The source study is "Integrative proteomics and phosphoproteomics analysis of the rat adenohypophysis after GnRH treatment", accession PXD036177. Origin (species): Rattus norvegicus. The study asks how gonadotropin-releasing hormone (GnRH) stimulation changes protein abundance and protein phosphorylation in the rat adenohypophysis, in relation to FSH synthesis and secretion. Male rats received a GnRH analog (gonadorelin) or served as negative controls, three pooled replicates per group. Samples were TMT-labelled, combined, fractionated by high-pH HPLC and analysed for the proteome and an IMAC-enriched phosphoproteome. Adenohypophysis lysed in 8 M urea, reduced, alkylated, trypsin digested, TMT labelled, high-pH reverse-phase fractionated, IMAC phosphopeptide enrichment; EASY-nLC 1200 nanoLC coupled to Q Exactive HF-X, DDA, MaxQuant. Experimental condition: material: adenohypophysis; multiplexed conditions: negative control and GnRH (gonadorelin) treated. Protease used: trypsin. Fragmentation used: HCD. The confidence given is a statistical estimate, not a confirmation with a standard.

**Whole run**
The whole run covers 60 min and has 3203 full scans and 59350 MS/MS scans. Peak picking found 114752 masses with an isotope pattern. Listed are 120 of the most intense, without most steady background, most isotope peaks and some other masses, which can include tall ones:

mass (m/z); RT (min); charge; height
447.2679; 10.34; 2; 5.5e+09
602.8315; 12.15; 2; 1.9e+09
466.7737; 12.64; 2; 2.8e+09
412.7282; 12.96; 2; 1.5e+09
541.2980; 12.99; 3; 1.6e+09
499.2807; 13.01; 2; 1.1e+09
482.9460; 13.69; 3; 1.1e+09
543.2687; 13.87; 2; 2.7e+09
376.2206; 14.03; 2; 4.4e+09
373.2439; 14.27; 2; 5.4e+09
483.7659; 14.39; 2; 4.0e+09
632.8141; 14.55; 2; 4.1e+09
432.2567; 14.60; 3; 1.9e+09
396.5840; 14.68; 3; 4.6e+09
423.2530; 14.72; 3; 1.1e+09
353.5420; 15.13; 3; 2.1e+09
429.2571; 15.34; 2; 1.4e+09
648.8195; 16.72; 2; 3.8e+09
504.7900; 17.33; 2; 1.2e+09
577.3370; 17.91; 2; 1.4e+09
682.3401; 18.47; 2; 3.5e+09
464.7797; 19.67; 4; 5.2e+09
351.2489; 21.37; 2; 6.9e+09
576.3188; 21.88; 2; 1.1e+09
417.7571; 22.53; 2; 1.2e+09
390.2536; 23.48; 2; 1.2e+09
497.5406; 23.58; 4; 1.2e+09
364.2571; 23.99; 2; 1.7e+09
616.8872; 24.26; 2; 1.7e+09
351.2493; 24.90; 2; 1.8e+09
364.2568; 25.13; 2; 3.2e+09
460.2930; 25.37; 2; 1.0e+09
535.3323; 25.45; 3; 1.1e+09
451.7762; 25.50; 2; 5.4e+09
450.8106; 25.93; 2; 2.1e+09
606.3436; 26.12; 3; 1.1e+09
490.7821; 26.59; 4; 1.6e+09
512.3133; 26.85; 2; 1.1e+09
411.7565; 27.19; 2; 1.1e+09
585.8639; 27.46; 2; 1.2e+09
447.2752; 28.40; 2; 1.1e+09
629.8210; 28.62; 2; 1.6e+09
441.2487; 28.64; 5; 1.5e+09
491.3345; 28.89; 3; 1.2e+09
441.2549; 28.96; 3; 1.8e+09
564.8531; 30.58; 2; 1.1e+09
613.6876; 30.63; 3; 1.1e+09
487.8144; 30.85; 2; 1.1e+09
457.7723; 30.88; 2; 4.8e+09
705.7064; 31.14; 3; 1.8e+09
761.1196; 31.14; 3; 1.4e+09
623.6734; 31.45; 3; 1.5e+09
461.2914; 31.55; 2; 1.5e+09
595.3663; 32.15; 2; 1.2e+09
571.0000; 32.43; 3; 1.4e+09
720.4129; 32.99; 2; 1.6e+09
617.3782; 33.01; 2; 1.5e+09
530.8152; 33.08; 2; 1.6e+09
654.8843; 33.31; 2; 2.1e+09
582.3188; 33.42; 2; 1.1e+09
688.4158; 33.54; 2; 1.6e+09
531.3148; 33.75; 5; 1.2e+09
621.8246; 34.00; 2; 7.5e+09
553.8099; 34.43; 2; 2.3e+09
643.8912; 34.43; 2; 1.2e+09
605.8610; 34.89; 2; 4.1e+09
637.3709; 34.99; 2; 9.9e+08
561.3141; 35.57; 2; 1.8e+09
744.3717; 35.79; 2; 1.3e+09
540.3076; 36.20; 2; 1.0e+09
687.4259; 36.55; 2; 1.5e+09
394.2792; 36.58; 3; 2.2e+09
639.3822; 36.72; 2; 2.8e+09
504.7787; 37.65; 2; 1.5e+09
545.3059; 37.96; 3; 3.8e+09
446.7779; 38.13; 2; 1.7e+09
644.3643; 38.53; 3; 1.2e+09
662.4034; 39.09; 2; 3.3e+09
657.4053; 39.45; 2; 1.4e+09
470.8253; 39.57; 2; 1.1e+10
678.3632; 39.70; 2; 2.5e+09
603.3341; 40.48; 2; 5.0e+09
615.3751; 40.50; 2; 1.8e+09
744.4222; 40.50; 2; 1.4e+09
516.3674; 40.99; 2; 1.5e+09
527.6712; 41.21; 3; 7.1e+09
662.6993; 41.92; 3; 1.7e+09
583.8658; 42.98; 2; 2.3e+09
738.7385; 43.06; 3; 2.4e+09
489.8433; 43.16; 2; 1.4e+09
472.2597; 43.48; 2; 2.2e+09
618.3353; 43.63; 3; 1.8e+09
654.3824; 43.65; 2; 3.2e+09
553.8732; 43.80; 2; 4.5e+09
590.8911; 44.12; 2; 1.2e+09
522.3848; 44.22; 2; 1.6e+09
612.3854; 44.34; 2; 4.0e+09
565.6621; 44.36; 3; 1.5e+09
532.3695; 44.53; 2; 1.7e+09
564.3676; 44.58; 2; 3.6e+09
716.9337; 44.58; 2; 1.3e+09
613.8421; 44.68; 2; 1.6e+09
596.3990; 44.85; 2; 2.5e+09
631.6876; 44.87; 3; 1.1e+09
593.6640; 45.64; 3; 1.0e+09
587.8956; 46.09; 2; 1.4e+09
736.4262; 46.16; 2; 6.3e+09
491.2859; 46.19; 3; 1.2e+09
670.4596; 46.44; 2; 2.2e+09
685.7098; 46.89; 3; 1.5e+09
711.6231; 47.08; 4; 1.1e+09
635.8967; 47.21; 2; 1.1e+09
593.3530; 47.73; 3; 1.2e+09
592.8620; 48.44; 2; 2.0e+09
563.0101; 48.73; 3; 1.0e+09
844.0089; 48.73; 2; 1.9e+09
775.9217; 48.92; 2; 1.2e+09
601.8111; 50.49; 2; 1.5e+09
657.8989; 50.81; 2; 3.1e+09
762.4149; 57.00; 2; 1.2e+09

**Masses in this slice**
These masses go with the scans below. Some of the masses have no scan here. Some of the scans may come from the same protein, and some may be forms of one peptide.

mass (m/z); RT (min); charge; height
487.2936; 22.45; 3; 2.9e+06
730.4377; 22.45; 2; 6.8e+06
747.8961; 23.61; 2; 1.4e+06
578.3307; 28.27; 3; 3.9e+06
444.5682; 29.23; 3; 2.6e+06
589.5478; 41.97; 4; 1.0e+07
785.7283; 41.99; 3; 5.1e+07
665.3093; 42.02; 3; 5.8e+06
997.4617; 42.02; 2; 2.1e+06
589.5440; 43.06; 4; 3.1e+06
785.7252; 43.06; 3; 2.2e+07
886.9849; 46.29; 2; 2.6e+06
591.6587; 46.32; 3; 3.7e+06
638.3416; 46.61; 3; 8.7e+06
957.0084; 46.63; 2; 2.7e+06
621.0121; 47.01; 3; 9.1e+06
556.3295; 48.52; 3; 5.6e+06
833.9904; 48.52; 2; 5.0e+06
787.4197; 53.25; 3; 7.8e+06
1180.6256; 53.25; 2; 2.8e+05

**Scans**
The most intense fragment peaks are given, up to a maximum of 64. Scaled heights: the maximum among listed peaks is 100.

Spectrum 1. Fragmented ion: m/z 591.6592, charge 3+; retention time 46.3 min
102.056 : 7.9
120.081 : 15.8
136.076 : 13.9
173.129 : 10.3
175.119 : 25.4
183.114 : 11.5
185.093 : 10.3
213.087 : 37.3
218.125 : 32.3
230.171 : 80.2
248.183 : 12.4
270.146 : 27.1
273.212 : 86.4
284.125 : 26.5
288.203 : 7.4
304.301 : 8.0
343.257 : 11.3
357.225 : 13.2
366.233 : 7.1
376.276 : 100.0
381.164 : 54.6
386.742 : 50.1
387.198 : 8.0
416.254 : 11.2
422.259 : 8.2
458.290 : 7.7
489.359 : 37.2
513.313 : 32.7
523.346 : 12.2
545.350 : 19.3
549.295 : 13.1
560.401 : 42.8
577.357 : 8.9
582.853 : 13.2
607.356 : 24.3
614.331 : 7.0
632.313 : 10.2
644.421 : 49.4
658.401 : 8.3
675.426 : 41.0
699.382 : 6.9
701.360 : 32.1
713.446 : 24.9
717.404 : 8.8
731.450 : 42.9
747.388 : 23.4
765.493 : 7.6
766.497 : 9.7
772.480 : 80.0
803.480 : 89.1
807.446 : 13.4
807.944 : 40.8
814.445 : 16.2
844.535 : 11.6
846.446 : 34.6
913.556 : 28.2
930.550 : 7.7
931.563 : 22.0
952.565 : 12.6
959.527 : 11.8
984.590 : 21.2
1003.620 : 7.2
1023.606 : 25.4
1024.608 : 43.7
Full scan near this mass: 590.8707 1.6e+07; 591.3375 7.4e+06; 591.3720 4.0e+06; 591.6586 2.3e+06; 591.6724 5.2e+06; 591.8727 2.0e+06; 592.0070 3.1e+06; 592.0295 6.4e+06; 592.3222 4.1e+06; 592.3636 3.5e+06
Peak labels: E immonium (102.06), y1 (175.12), whole tag (230.17), b1 (343.26), y3 (387.20), a3 (545.35), y5 (614.33), b5-H2O (699.38), y6 (701.36), b5 (717.40), y7 (814.45), b6 (846.45), b7 (959.53)
Ranking: {"(tmt)-LETGSELLSLNPDR": "90%"}
Protein: Ccdc186 (Ccdc186, A0ABZ3NNW6)
Likely interfering peptide: (tmt)-ITTVSLSAPDALK(tmt) (3+), giving y1 (376.28), y2 (489.36), y3 (560.40), b4 (644.42), y4 (675.43), b5 (731.45), y5 (772.48), b6 (844.54), y7 (930.55)

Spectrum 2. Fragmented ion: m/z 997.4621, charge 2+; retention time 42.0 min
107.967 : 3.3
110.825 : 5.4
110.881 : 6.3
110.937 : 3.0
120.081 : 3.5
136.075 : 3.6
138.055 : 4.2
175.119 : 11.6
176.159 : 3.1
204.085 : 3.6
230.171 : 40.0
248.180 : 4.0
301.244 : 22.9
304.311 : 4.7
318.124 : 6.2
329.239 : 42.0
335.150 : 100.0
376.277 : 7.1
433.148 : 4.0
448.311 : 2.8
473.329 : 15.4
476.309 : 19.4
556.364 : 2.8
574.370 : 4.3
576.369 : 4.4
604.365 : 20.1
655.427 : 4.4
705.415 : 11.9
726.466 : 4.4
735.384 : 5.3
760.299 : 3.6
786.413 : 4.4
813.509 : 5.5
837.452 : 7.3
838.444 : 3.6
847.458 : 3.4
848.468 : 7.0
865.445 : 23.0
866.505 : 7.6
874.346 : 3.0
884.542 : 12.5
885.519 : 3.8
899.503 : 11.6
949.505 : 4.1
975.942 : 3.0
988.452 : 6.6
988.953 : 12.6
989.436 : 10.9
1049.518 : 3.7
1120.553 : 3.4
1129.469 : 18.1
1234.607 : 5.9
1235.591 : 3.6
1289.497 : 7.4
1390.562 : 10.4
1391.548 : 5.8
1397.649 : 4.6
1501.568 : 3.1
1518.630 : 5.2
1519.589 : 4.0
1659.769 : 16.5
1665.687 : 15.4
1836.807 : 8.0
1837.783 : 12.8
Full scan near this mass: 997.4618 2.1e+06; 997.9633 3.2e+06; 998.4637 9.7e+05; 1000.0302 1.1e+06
Peak labels: F immonium (120.08), Y immonium (136.08), y1 (175.12), whole tag (230.17), a1 (301.24), y2-NH3 (318.12), b1 (329.24), y2 (335.15), y3-NH3 (433.15), a2 (448.31), b2 (476.31), a3 (576.37), b3 (604.37), b4 (705.42), y5 (760.30), a5 (837.45), b5 (865.45), y6 (874.35), prec-H2O(2+) (988.45), prec-NH3(2+) (988.95), b7 (1049.52), b8 (1120.55), y9 (1129.47), b9 (1234.61), y10 (1289.50), y11 (1390.56), b10 (1397.65), y12-NH3 (1501.57), y12 (1518.63), b12 (1659.77), y13 (1665.69)
Ranking: {"(tmt)-VFQTC(cam)PSANYFDC(cam)R": "99%"}
Protein: Proteasome subunit alpha type-1 (Psma1, P18420)

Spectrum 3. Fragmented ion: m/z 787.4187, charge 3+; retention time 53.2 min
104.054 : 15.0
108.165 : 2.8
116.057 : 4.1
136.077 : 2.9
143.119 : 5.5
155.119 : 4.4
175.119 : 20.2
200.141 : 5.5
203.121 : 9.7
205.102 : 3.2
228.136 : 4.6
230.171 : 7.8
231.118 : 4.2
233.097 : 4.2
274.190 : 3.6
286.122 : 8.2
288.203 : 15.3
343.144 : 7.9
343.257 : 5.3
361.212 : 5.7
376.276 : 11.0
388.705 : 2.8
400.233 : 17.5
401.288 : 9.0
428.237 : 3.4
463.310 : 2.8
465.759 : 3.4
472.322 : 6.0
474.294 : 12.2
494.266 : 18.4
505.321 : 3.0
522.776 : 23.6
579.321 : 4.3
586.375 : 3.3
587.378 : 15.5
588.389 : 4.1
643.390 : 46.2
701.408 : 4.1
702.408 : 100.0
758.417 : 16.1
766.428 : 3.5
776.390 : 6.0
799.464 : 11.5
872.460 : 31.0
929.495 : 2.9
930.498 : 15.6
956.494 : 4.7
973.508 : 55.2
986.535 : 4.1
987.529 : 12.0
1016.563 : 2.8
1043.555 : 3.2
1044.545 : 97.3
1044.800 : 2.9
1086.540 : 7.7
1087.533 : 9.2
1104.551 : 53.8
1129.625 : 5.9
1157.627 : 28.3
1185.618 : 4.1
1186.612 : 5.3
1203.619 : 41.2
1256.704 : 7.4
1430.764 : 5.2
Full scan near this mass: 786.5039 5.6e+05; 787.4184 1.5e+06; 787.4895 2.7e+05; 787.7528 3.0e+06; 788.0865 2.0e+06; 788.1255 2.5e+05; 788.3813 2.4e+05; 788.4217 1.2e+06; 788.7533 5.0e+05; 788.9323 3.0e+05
Peak labels: M immonium (104.05), y1 (175.12), internal VM-CO (203.12), internal MT-CO (205.10), internal GGI (228.14), whole tag (230.17), internal VM (231.12), internal MT (233.10), internal PMG (286.12), y2 (288.20), internal PMGG (343.14), b1 (361.21), y3 (401.29), y4 (472.32), b2 (474.29), y5 (586.38), b3 (587.38), y6 (643.39), b4 (702.41), y7 (758.42), b5 (799.46), y8 (872.46), b6 (930.50), y9 (973.51), b7 (987.53), b8 (1044.55), y10-H2O (1086.54), y10-NH3 (1087.53), y10 (1104.55), b9 (1157.63), y11-H2O (1185.62), y11-H2O M+1 (1186.61), y11 (1203.62), b10 (1256.70)
Ranking: {"(tmt)-MLLDPMGGIVMTNDGNAILR": "99%"}
Protein: T-complex protein 1 subunit gamma (Cct3, Q6P502)

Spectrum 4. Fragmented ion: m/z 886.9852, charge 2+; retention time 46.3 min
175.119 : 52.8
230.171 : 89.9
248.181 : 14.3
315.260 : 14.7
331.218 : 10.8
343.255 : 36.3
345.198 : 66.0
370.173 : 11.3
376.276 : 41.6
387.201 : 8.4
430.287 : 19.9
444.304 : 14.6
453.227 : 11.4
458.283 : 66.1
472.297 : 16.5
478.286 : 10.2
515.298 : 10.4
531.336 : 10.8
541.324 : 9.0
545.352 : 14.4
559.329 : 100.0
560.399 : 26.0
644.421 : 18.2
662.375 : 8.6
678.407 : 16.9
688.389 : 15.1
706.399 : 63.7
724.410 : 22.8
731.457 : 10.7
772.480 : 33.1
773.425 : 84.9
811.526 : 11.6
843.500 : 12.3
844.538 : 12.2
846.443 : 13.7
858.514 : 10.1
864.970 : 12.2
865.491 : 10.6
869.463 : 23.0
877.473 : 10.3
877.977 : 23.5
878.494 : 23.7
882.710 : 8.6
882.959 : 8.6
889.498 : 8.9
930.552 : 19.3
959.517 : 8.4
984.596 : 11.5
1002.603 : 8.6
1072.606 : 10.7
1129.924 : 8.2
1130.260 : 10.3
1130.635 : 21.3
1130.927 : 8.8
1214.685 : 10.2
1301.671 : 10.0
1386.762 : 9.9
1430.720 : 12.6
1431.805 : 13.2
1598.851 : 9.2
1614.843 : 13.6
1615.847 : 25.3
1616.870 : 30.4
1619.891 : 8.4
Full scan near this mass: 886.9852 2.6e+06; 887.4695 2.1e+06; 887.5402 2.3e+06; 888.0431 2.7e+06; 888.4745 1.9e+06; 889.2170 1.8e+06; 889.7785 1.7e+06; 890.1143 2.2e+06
Same neutral mass as scan 1, in a different charge state and at about the same time. Shared peaks include that scan's b1, b6, b7, y1 and y3.
Peak labels: y1 (175.12), whole tag (230.17), a1 (315.26), b1 (343.26), y3-NH3 (370.17), y3 (387.20), a2 (444.30), b2 (472.30), a3 (545.35), b6 (846.44), prec-H2O(2+) (877.98), b7 (959.52), b8 (1072.61), y12 (1301.67), b11 (1386.76), y13 (1430.72), b13 (1598.85)
Ranking: {"(tmt)-LETGSELLSLNPDR": "99%"}
Protein: Ccdc186 (Ccdc186, A0ABZ3NNW6)

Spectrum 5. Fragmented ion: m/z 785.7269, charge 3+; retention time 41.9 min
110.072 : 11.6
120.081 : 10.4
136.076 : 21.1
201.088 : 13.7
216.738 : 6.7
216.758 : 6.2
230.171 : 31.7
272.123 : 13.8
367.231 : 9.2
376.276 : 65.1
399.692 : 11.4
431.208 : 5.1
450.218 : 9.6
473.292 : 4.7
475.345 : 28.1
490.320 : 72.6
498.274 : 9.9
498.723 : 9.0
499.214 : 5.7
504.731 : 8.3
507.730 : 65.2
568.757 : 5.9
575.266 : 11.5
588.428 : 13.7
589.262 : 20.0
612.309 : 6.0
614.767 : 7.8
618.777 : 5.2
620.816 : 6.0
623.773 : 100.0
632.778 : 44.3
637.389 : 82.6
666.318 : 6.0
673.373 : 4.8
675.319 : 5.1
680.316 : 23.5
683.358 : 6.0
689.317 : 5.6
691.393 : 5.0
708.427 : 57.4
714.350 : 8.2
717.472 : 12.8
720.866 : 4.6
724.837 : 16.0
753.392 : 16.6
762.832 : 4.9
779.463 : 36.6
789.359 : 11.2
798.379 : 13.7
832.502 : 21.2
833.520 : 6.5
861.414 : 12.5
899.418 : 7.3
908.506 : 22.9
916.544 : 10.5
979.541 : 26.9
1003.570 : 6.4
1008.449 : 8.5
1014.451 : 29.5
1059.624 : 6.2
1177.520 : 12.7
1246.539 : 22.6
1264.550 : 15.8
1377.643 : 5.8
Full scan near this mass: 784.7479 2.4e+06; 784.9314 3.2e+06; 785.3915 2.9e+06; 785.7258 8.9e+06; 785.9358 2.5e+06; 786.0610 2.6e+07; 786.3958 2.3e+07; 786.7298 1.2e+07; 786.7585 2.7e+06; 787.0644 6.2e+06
Peak labels: H immonium (110.07), F immonium (120.08), whole tag (230.17), b1 (367.23), y1 (376.28), b5(2+) (431.21), y6(2+) (473.29), y2 (475.35), b2 (498.27), b6(2+) (504.73), b7(2+) (568.76), y3 (588.43), b4 (714.35), y4 (717.47), y5 (832.50), b5 (861.41), b6 (1008.45), y7 (1059.62)
Ranking: {"(tmt)-HMSEFM(ox)QC(cam)NLDELVK(tmt)": "99%"}
Protein: Proteasome subunit alpha type-1 (Psma1, P18420)
Likely interfering peptide: (tmt)-HMNADTDYSIAEAAFNK(tmt) (3+), giving y2 (490.32), b3 (612.31), y3 (637.39), y4 (708.43), y5 (779.46), b5 (798.38), y6 (908.51), y7 (979.54), b7 (1014.45), b8 (1177.52), b9 (1264.55)

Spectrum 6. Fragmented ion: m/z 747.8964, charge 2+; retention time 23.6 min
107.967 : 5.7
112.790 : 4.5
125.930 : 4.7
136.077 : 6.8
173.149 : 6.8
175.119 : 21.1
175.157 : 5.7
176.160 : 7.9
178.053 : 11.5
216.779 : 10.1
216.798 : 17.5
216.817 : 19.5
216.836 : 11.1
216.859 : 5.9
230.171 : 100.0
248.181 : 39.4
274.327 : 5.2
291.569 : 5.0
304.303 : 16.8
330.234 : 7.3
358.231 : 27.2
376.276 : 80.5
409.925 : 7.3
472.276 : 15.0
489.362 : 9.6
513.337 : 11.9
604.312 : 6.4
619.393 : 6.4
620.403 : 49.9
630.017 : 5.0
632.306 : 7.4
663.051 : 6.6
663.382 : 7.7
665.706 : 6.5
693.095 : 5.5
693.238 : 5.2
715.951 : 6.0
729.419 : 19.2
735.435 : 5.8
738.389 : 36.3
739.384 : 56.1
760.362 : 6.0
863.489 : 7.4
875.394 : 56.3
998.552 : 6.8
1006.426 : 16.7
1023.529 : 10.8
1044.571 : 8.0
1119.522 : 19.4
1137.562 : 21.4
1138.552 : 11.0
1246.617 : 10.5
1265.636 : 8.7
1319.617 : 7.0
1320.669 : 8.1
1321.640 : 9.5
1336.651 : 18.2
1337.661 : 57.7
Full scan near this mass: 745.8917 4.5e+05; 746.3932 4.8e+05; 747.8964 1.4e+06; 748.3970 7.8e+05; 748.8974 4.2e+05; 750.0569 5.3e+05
Peak labels: whole tag (230.17), a1 (330.23), b1 (358.23), y1 (376.28), b2 (472.28), y2 (489.36), a3 (604.31), y3 (620.40), b3 (632.31), y4 (735.44), prec-NH3(2+) (739.38), b4 (760.36), y5 (863.49), b5 (875.39), b6 (1006.43), y6 (1023.53), b7 (1119.52), y7 (1137.56)
Ranking: {"(tmt)-QNC(cam)QDMIK(tmt)": "99%"}
Protein: Ccdc186 (Ccdc186, A0ABZ3NNW6)

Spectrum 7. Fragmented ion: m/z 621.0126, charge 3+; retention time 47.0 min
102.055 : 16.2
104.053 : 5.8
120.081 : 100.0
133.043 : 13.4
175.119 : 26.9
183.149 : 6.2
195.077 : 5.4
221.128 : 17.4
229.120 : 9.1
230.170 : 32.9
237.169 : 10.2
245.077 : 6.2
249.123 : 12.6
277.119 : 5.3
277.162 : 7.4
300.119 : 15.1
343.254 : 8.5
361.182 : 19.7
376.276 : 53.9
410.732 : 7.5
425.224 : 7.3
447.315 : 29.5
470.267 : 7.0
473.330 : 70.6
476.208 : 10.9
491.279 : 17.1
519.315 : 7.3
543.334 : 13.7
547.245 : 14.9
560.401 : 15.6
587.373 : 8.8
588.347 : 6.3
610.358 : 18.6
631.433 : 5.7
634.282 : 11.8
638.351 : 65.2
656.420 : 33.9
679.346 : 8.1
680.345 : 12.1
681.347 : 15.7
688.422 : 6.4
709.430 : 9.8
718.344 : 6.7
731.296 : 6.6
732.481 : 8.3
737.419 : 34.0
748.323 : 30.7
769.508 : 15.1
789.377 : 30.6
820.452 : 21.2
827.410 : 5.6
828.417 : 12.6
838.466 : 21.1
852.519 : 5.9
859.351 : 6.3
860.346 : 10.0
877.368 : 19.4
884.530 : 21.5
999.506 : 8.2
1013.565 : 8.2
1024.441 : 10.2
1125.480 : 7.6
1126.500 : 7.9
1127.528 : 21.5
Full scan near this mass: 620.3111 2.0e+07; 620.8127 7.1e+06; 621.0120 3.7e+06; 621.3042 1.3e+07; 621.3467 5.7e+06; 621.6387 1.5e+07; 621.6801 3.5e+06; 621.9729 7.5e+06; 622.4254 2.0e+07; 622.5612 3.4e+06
Peak labels: E immonium (102.06), C(cam) immonium (133.04), whole tag (230.17), y2(2+) (237.17), b1 (343.25), y1 (376.28), y2 (473.33), b3 (543.33), y3 (587.37), b4 (656.42), y4 (688.42), b5 (769.51), b6 (884.53), b7 (1013.57)
Ranking: {"(tmt)-LEALLDEC(cam)TNPK(tmt)": "99%"}
Protein: Ab2-095 (Dipk2a, Q7TP59)
Likely interfering peptide: (tmt)-GFGFVTFENSADADR (3+), giving y1 (175.12), y3 (361.18), y4 (476.21), y5 (547.25), y6 (634.28), b4 (638.35), b5 (737.42), y7 (748.32), b6 (838.47), y8 (877.37), y9 (1024.44), y10 (1125.48)

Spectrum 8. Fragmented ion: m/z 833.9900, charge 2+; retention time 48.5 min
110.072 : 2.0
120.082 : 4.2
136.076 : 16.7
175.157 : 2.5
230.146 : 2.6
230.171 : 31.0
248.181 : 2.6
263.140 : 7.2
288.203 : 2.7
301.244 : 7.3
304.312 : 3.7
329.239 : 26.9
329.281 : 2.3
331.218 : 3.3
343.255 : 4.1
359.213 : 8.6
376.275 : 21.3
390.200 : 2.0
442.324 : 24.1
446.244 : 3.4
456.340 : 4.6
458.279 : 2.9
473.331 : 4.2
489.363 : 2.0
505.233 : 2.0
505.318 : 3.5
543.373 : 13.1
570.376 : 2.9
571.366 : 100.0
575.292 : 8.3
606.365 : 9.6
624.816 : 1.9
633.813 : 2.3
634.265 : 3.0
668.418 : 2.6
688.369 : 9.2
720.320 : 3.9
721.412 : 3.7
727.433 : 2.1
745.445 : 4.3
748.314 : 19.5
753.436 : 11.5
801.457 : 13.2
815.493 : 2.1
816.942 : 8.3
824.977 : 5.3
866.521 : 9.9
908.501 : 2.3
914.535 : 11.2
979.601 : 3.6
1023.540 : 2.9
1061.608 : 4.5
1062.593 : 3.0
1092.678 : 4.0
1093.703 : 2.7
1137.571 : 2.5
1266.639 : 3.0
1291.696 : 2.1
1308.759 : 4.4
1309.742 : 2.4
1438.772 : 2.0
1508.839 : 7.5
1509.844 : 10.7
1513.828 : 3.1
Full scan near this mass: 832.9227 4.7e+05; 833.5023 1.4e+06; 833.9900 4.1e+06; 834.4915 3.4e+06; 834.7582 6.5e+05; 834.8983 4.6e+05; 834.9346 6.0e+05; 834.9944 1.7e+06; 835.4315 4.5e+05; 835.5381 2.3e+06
Peak labels: F immonium (120.08), whole tag (230.17), a1 (331.22), b1 (359.21), y1 (376.28), b2 (446.24), y2 (505.32), b3 (575.29), y3 (606.37), b4 (688.37), y4 (753.44), b5 (801.46), prec-H2O(2+) (824.98), y5 (866.52), b6 (914.54), y6 (979.60), b7 (1061.61), y7 (1092.68), b9 (1291.70), y9 (1308.76)
Ranking: {"(tmt)-ESELLLFTEK(tmt)": "99%"}
Protein: Ccdc186 (Ccdc186, A0ABZ3NNW6)

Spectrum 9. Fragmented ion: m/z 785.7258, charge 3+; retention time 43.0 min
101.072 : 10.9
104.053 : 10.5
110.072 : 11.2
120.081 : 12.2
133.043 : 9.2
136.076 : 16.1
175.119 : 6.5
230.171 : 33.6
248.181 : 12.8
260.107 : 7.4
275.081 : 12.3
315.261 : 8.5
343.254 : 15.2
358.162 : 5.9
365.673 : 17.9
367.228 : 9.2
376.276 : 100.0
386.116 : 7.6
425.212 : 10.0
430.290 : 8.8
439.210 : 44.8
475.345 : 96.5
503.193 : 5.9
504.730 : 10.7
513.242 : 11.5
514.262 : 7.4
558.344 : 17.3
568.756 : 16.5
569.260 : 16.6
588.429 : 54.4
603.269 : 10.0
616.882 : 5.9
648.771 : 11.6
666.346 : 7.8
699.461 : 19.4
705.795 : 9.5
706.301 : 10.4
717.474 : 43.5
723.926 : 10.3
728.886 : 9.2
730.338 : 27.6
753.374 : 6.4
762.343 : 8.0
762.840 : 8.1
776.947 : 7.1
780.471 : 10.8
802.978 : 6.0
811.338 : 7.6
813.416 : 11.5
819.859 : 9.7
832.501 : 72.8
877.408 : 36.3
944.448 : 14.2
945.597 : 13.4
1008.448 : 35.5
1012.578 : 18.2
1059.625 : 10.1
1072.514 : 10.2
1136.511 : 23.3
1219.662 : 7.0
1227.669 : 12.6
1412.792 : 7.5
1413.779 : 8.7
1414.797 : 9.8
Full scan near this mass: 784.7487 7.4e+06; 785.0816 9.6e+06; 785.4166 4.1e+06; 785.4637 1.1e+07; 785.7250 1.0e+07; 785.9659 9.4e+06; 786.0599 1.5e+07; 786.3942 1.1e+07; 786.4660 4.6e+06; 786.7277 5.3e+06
The same precursor as scan 5. A modification may sit on another residue here, which would move the fragments between the two sites. The peaks in common include that scan's b6(2+), b7(2+), y1, y2, y3, y4, y5 and y7.
Peak labels: Q immonium (101.07), M immonium (104.05), H immonium (110.07), F immonium (120.08), C(cam) immonium (133.04), whole tag (230.17), internal MQ (260.11), internal C(cam)N (275.08), internal LDE (358.16), b4(2+) (365.67), b1 (367.23), y1 (376.28), b5(2+) (439.21), y2 (475.35), internal C(cam)NLD (503.19), b6(2+) (504.73), b2 (514.26), b7(2+) (568.76), b7(2+) M+1 (569.26), y3 (588.43), b8(2+) (648.77), b4-CH4SO (666.35), y4-H2O (699.46), b9(2+) (705.80), b9(2+) M+1 (706.30), y4 (717.47), b4 (730.34), b10(2+) (762.34), b10(2+) M+1 (762.84), b11-NH3(2+) (811.34), y11(2+) (813.42), b11(2+) (819.86), y5 (832.50), b5 (877.41), b6-CH4SO (944.45), y6 (945.60), b6 (1008.45), y7 (1059.63), b7-CH4SO (1072.51), b7 (1136.51), y8 (1219.66)
Ranking: {"(tmt)-HM(ox)SEFMQC(cam)NLDELVK(tmt)": "99%"}
Protein: Proteasome subunit alpha type-1 (Psma1, P18420)

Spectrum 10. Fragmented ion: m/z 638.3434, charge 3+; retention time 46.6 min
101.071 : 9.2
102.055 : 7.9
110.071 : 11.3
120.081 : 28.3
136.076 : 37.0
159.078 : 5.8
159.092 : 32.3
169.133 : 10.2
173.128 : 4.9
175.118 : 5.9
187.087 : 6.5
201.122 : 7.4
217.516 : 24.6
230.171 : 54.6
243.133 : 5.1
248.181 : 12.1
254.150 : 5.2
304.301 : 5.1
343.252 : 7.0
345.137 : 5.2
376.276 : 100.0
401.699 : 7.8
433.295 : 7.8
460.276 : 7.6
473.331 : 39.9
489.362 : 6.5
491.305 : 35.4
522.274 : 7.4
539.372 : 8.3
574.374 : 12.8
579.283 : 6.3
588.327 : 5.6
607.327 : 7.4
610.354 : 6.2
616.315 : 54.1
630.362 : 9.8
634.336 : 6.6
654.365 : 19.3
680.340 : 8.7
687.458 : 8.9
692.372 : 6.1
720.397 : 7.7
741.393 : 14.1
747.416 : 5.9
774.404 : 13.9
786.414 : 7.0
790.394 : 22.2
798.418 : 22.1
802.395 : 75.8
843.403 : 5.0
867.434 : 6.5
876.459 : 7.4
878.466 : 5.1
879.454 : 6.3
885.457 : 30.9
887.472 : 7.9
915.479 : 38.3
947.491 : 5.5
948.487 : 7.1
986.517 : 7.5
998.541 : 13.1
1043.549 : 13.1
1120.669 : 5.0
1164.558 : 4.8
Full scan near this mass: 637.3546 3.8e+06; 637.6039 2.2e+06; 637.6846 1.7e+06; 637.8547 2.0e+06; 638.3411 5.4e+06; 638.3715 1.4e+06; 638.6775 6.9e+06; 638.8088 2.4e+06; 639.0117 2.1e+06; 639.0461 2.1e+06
Peak labels: E immonium (102.06), Y immonium (136.08), W immonium (159.09), internal LS-CO (173.13), internal LS (201.12), whole tag (230.17), y1 (376.28), y2 (491.31), b4 (616.32), y3 (654.37), y4 (741.39), a5 (774.40), y5 (798.42), b5 (802.40), y6-H2O (867.43), y6 (885.46), b6 (915.48), y7 (998.54)
Ranking: {"(tmt)-GAEEWILSGSYDK(tmt)": "99%"}
Protein: Ribosome biogenesis protein WDR12 (Wdr12, P61480)

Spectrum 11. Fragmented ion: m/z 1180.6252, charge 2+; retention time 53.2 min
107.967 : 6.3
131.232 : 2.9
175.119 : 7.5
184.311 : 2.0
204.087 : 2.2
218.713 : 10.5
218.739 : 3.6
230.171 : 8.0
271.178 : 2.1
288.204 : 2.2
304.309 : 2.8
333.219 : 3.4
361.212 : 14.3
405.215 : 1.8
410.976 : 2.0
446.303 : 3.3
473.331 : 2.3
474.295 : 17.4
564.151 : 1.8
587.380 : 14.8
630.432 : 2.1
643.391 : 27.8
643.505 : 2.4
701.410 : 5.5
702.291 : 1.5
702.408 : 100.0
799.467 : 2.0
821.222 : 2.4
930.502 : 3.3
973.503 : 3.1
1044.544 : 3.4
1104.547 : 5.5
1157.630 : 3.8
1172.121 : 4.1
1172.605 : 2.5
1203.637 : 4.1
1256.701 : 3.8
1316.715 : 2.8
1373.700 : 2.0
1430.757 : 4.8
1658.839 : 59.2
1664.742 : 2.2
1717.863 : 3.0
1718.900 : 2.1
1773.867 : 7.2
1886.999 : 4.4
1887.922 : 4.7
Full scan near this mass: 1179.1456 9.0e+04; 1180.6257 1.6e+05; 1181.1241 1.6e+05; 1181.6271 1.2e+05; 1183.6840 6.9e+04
The same neutral mass as scan 3, in a different charge state and at about the same time. Shared peaks include that scan's b8, b9, b10, y1, y2, y6, y9 and y10.
Peak labels: y1 (175.12), whole tag (230.17), y2-NH3 (271.18), y2 (288.20), a1 (333.22), b1 (361.21), a2 (446.30), b2 (474.30), b3 (587.38), y6 (643.39), b4 (702.41), b5 (799.47), b6 (930.50), y9 (973.50), b8 (1044.54), y10 (1104.55), b9 (1157.63), prec-NH3(2+) (1172.12), b10 (1256.70), y12 (1316.72), y14 (1430.76), y16 (1658.84), b14 (1717.86), y17 (1773.87)
Ranking: {"(tmt)-MLLDPMGGIVMTNDGNAILR": "99%"}
Protein: T-complex protein 1 subunit gamma (Cct3, Q6P502)

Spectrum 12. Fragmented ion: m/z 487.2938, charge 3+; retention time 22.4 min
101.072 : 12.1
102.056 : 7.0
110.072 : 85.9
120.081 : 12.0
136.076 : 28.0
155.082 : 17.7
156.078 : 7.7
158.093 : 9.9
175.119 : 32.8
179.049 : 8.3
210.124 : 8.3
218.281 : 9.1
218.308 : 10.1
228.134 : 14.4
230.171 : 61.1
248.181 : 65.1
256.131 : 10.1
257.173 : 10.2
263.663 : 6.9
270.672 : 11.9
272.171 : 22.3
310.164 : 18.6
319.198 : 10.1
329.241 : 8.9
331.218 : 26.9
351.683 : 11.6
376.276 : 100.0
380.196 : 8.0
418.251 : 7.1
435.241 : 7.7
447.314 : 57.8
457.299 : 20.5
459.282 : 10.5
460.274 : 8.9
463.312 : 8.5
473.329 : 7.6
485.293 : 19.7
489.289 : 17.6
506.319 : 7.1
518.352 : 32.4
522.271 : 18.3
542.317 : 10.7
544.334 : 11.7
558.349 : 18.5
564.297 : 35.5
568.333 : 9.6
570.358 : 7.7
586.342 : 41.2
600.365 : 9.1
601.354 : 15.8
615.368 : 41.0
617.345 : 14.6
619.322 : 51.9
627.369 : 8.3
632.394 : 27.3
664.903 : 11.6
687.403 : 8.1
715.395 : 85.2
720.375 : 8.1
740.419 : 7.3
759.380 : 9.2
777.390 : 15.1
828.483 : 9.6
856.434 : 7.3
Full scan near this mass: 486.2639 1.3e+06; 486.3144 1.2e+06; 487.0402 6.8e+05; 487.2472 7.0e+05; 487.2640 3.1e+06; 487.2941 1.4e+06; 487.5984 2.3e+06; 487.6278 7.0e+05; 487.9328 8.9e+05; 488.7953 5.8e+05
Peak labels: Q immonium (101.07), whole tag (230.17), b1 (329.24), y1 (376.28), y2 (447.31), b2 (457.30), y3 (518.35), b3 (544.33), b4 (601.35), y4-NH3 (615.37), y4 (632.39), a5 (687.40), b5 (715.40), b6 (828.48)
Ranking: {"(tmt)-VQSGNINAAK(tmt)": "99%"}
Protein: T-complex protein 1 subunit gamma (Cct3, Q6P502)
Likely interfering peptide: (tmt)-TPGTPGTPSYPR (3+), giving y1 (175.12), y2 (272.17), b3 (485.29), y4 (522.27), b4 (586.34), y5 (619.32), y6 (720.38), b6 (740.42), y7 (777.39)

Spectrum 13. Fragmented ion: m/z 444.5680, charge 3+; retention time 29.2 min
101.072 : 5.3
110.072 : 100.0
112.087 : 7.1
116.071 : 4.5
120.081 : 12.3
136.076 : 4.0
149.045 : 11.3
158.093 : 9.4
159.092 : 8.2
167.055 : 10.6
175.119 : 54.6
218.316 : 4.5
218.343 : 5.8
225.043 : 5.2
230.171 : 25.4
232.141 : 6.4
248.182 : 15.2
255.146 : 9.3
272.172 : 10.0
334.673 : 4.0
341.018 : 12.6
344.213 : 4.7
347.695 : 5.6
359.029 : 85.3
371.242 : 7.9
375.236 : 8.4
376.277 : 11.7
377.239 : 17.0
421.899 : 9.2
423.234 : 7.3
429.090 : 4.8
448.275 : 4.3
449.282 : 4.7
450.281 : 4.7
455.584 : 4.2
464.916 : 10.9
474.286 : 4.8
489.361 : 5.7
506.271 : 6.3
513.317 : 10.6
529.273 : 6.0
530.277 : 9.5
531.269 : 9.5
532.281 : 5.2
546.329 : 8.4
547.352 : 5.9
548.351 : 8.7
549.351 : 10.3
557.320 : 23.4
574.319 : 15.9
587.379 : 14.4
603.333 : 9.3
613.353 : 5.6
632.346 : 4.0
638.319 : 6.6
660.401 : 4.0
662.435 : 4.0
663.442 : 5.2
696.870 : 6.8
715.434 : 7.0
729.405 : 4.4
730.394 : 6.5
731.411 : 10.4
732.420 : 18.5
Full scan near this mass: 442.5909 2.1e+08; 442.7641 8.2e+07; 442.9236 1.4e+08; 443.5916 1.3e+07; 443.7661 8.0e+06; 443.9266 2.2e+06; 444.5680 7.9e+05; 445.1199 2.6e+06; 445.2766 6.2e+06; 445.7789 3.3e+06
Peak labels: H immonium (110.07), R-NH3 immonium (112.09), F immonium (120.08), y1-NH3 (158.09), W immonium (159.09), y1 (175.12), whole tag (230.17), y2-NH3 (255.15), y2 (272.17), y5(2+) (347.70), y3 (371.24), prec-CH4SO(3+) (423.23), y4 (557.32), b4-CH4SO (574.32), b4 (638.32)
Ranking: {"(tmt)-M(ox)GGFHWVPR": "98%"}
Protein: Transcription elongation factor A like 3 (Tceal6, M0RBL8)

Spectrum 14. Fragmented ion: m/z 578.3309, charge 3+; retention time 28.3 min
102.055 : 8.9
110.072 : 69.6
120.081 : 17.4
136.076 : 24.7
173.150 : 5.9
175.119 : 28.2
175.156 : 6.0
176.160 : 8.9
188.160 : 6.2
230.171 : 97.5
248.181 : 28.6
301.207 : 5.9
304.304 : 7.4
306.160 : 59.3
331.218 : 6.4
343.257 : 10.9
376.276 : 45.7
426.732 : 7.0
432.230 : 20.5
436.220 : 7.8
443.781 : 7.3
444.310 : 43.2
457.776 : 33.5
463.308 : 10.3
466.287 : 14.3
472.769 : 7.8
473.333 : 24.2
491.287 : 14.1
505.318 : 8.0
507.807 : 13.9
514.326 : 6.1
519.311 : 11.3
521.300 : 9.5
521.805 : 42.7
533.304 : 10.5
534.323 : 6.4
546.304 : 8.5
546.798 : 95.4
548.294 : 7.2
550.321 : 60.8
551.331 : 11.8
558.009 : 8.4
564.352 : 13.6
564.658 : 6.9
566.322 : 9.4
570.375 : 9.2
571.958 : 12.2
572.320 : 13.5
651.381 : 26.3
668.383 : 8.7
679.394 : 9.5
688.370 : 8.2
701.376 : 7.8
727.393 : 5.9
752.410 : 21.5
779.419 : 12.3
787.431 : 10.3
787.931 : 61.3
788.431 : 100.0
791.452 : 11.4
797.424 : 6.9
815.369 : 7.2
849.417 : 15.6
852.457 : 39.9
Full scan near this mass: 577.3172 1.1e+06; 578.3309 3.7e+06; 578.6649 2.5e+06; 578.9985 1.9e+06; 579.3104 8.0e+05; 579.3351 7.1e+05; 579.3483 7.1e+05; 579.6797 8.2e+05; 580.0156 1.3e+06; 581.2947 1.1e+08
Peak labels: E immonium (102.06), F immonium (120.08), Y immonium (136.08), whole tag (230.17), y1 (376.28), b2 (432.23), y2 (505.32), b5(2+) (533.30), y6(2+) (651.38), y3 (668.38), y4-H2O (779.42), y4 (797.42)
Ranking: {"(tmt)-SDFK(tmt)EYEK(tmt)": "90%"}
Protein: Peptidyl-prolyl cis-trans isomerase (Ppil4, D4AEG3)

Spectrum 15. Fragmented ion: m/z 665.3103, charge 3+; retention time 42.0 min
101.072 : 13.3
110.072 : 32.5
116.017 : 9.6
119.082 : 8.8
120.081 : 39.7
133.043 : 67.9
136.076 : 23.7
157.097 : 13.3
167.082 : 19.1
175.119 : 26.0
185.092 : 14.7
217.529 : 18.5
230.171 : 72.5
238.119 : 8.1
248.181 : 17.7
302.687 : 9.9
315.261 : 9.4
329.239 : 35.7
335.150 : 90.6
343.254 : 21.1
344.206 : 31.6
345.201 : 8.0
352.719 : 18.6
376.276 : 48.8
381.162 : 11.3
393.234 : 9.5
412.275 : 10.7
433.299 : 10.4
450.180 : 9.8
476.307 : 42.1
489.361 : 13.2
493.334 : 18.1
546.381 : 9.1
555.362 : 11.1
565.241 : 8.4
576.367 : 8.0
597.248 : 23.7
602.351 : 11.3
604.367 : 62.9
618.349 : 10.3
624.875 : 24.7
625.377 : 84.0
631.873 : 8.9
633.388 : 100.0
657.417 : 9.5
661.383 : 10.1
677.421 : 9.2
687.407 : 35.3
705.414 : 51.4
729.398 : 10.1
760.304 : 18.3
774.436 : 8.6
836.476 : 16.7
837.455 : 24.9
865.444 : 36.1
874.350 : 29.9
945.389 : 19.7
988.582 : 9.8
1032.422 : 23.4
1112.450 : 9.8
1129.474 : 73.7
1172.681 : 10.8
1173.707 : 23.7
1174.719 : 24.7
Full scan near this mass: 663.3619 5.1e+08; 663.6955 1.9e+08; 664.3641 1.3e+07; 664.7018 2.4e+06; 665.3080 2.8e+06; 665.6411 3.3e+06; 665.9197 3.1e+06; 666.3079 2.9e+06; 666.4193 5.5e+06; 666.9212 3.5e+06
Same neutral mass as scan 2, at another charge and at about the same time. Recurring here: that scan's b3, b4, b5, y1, y2, y5, y6 and y9.
Peak labels: Q immonium (101.07), F immonium (120.08), C(cam) immonium (133.04), Y immonium (136.08), internal PS-CO (157.10), internal PS-H2O (167.08), y1 (175.12), internal PS (185.09), whole tag (230.17), b1 (329.24), y2 (335.15), y3 (450.18), b2 (476.31), y9(2+) (565.24), a3 (576.37), y4 (597.25), b3 (604.37), a4 (677.42), b4-H2O (687.41), b4 (705.41), y5 (760.30), a5 (837.46), b5 (865.44), y6 (874.35), y7 (945.39), y8 (1032.42), y9-NH3 (1112.45), y9 (1129.47)
Ranking: {"(tmt)-VFQTC(cam)PSANYFDC(cam)R": "99%"}
Protein: Proteasome subunit alpha type-1 (Psma1, P18420)

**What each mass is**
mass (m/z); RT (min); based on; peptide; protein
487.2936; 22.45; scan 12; (tmt)-VQSGNINAAK(tmt); Cct3
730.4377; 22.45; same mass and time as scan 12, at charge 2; (tmt)-VQSGNINAAK(tmt); Cct3
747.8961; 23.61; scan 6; (tmt)-QNC(cam)QDMIK(tmt); Ccdc186
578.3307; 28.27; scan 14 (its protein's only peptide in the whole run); (tmt)-SDFK(tmt)EYEK(tmt); Ppil4 (rests on one peptide)
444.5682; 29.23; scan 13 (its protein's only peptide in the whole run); (tmt)-M(ox)GGFHWVPR; Tceal6 (rests on one peptide)
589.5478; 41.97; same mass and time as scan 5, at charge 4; (tmt)-HMSEFM(ox)QC(cam)NLDELVK(tmt); Psma1
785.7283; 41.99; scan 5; (tmt)-HMSEFM(ox)QC(cam)NLDELVK(tmt); Psma1
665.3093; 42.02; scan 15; (tmt)-VFQTC(cam)PSANYFDC(cam)R; Psma1
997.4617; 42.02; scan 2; (tmt)-VFQTC(cam)PSANYFDC(cam)R; Psma1
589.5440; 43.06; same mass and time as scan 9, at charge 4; (tmt)-HM(ox)SEFMQC(cam)NLDELVK(tmt); Psma1
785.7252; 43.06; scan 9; (tmt)-HM(ox)SEFMQC(cam)NLDELVK(tmt); Psma1
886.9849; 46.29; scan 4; (tmt)-LETGSELLSLNPDR; Ccdc186
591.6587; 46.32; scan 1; (tmt)-LETGSELLSLNPDR; Ccdc186
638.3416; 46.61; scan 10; (tmt)-GAEEWILSGSYDK(tmt); Wdr12
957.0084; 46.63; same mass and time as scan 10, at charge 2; (tmt)-GAEEWILSGSYDK(tmt); Wdr12
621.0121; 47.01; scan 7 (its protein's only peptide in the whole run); (tmt)-LEALLDEC(cam)TNPK(tmt); Dipk2a (rests on one peptide)
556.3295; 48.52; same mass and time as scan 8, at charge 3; (tmt)-ESELLLFTEK(tmt); Ccdc186
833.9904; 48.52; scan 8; (tmt)-ESELLLFTEK(tmt); Ccdc186
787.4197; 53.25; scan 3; (tmt)-MLLDPMGGIVMTNDGNAILR; Cct3
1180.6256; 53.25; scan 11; (tmt)-MLLDPMGGIVMTNDGNAILR; Cct3

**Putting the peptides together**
- Scans 1, 4, 6 and 8: 3 peptides of Ccdc186 (Ccdc186, A0ABZ3NNW6). These scans cover residues 56-69, 456-463 and 609-618 of its 922 residues.
- Scans 2, 5, 9 and 15: 2 peptides of Proteasome subunit alpha type-1 (Psma1, P18420). These scans cover residues 144-157 and 175-189 of its 263 residues.
- Scans 3, 11 and 12: 2 peptides of T-complex protein 1 subunit gamma (Cct3, Q6P502). These scans cover residues 22-31 and 49-68 of its 545 residues.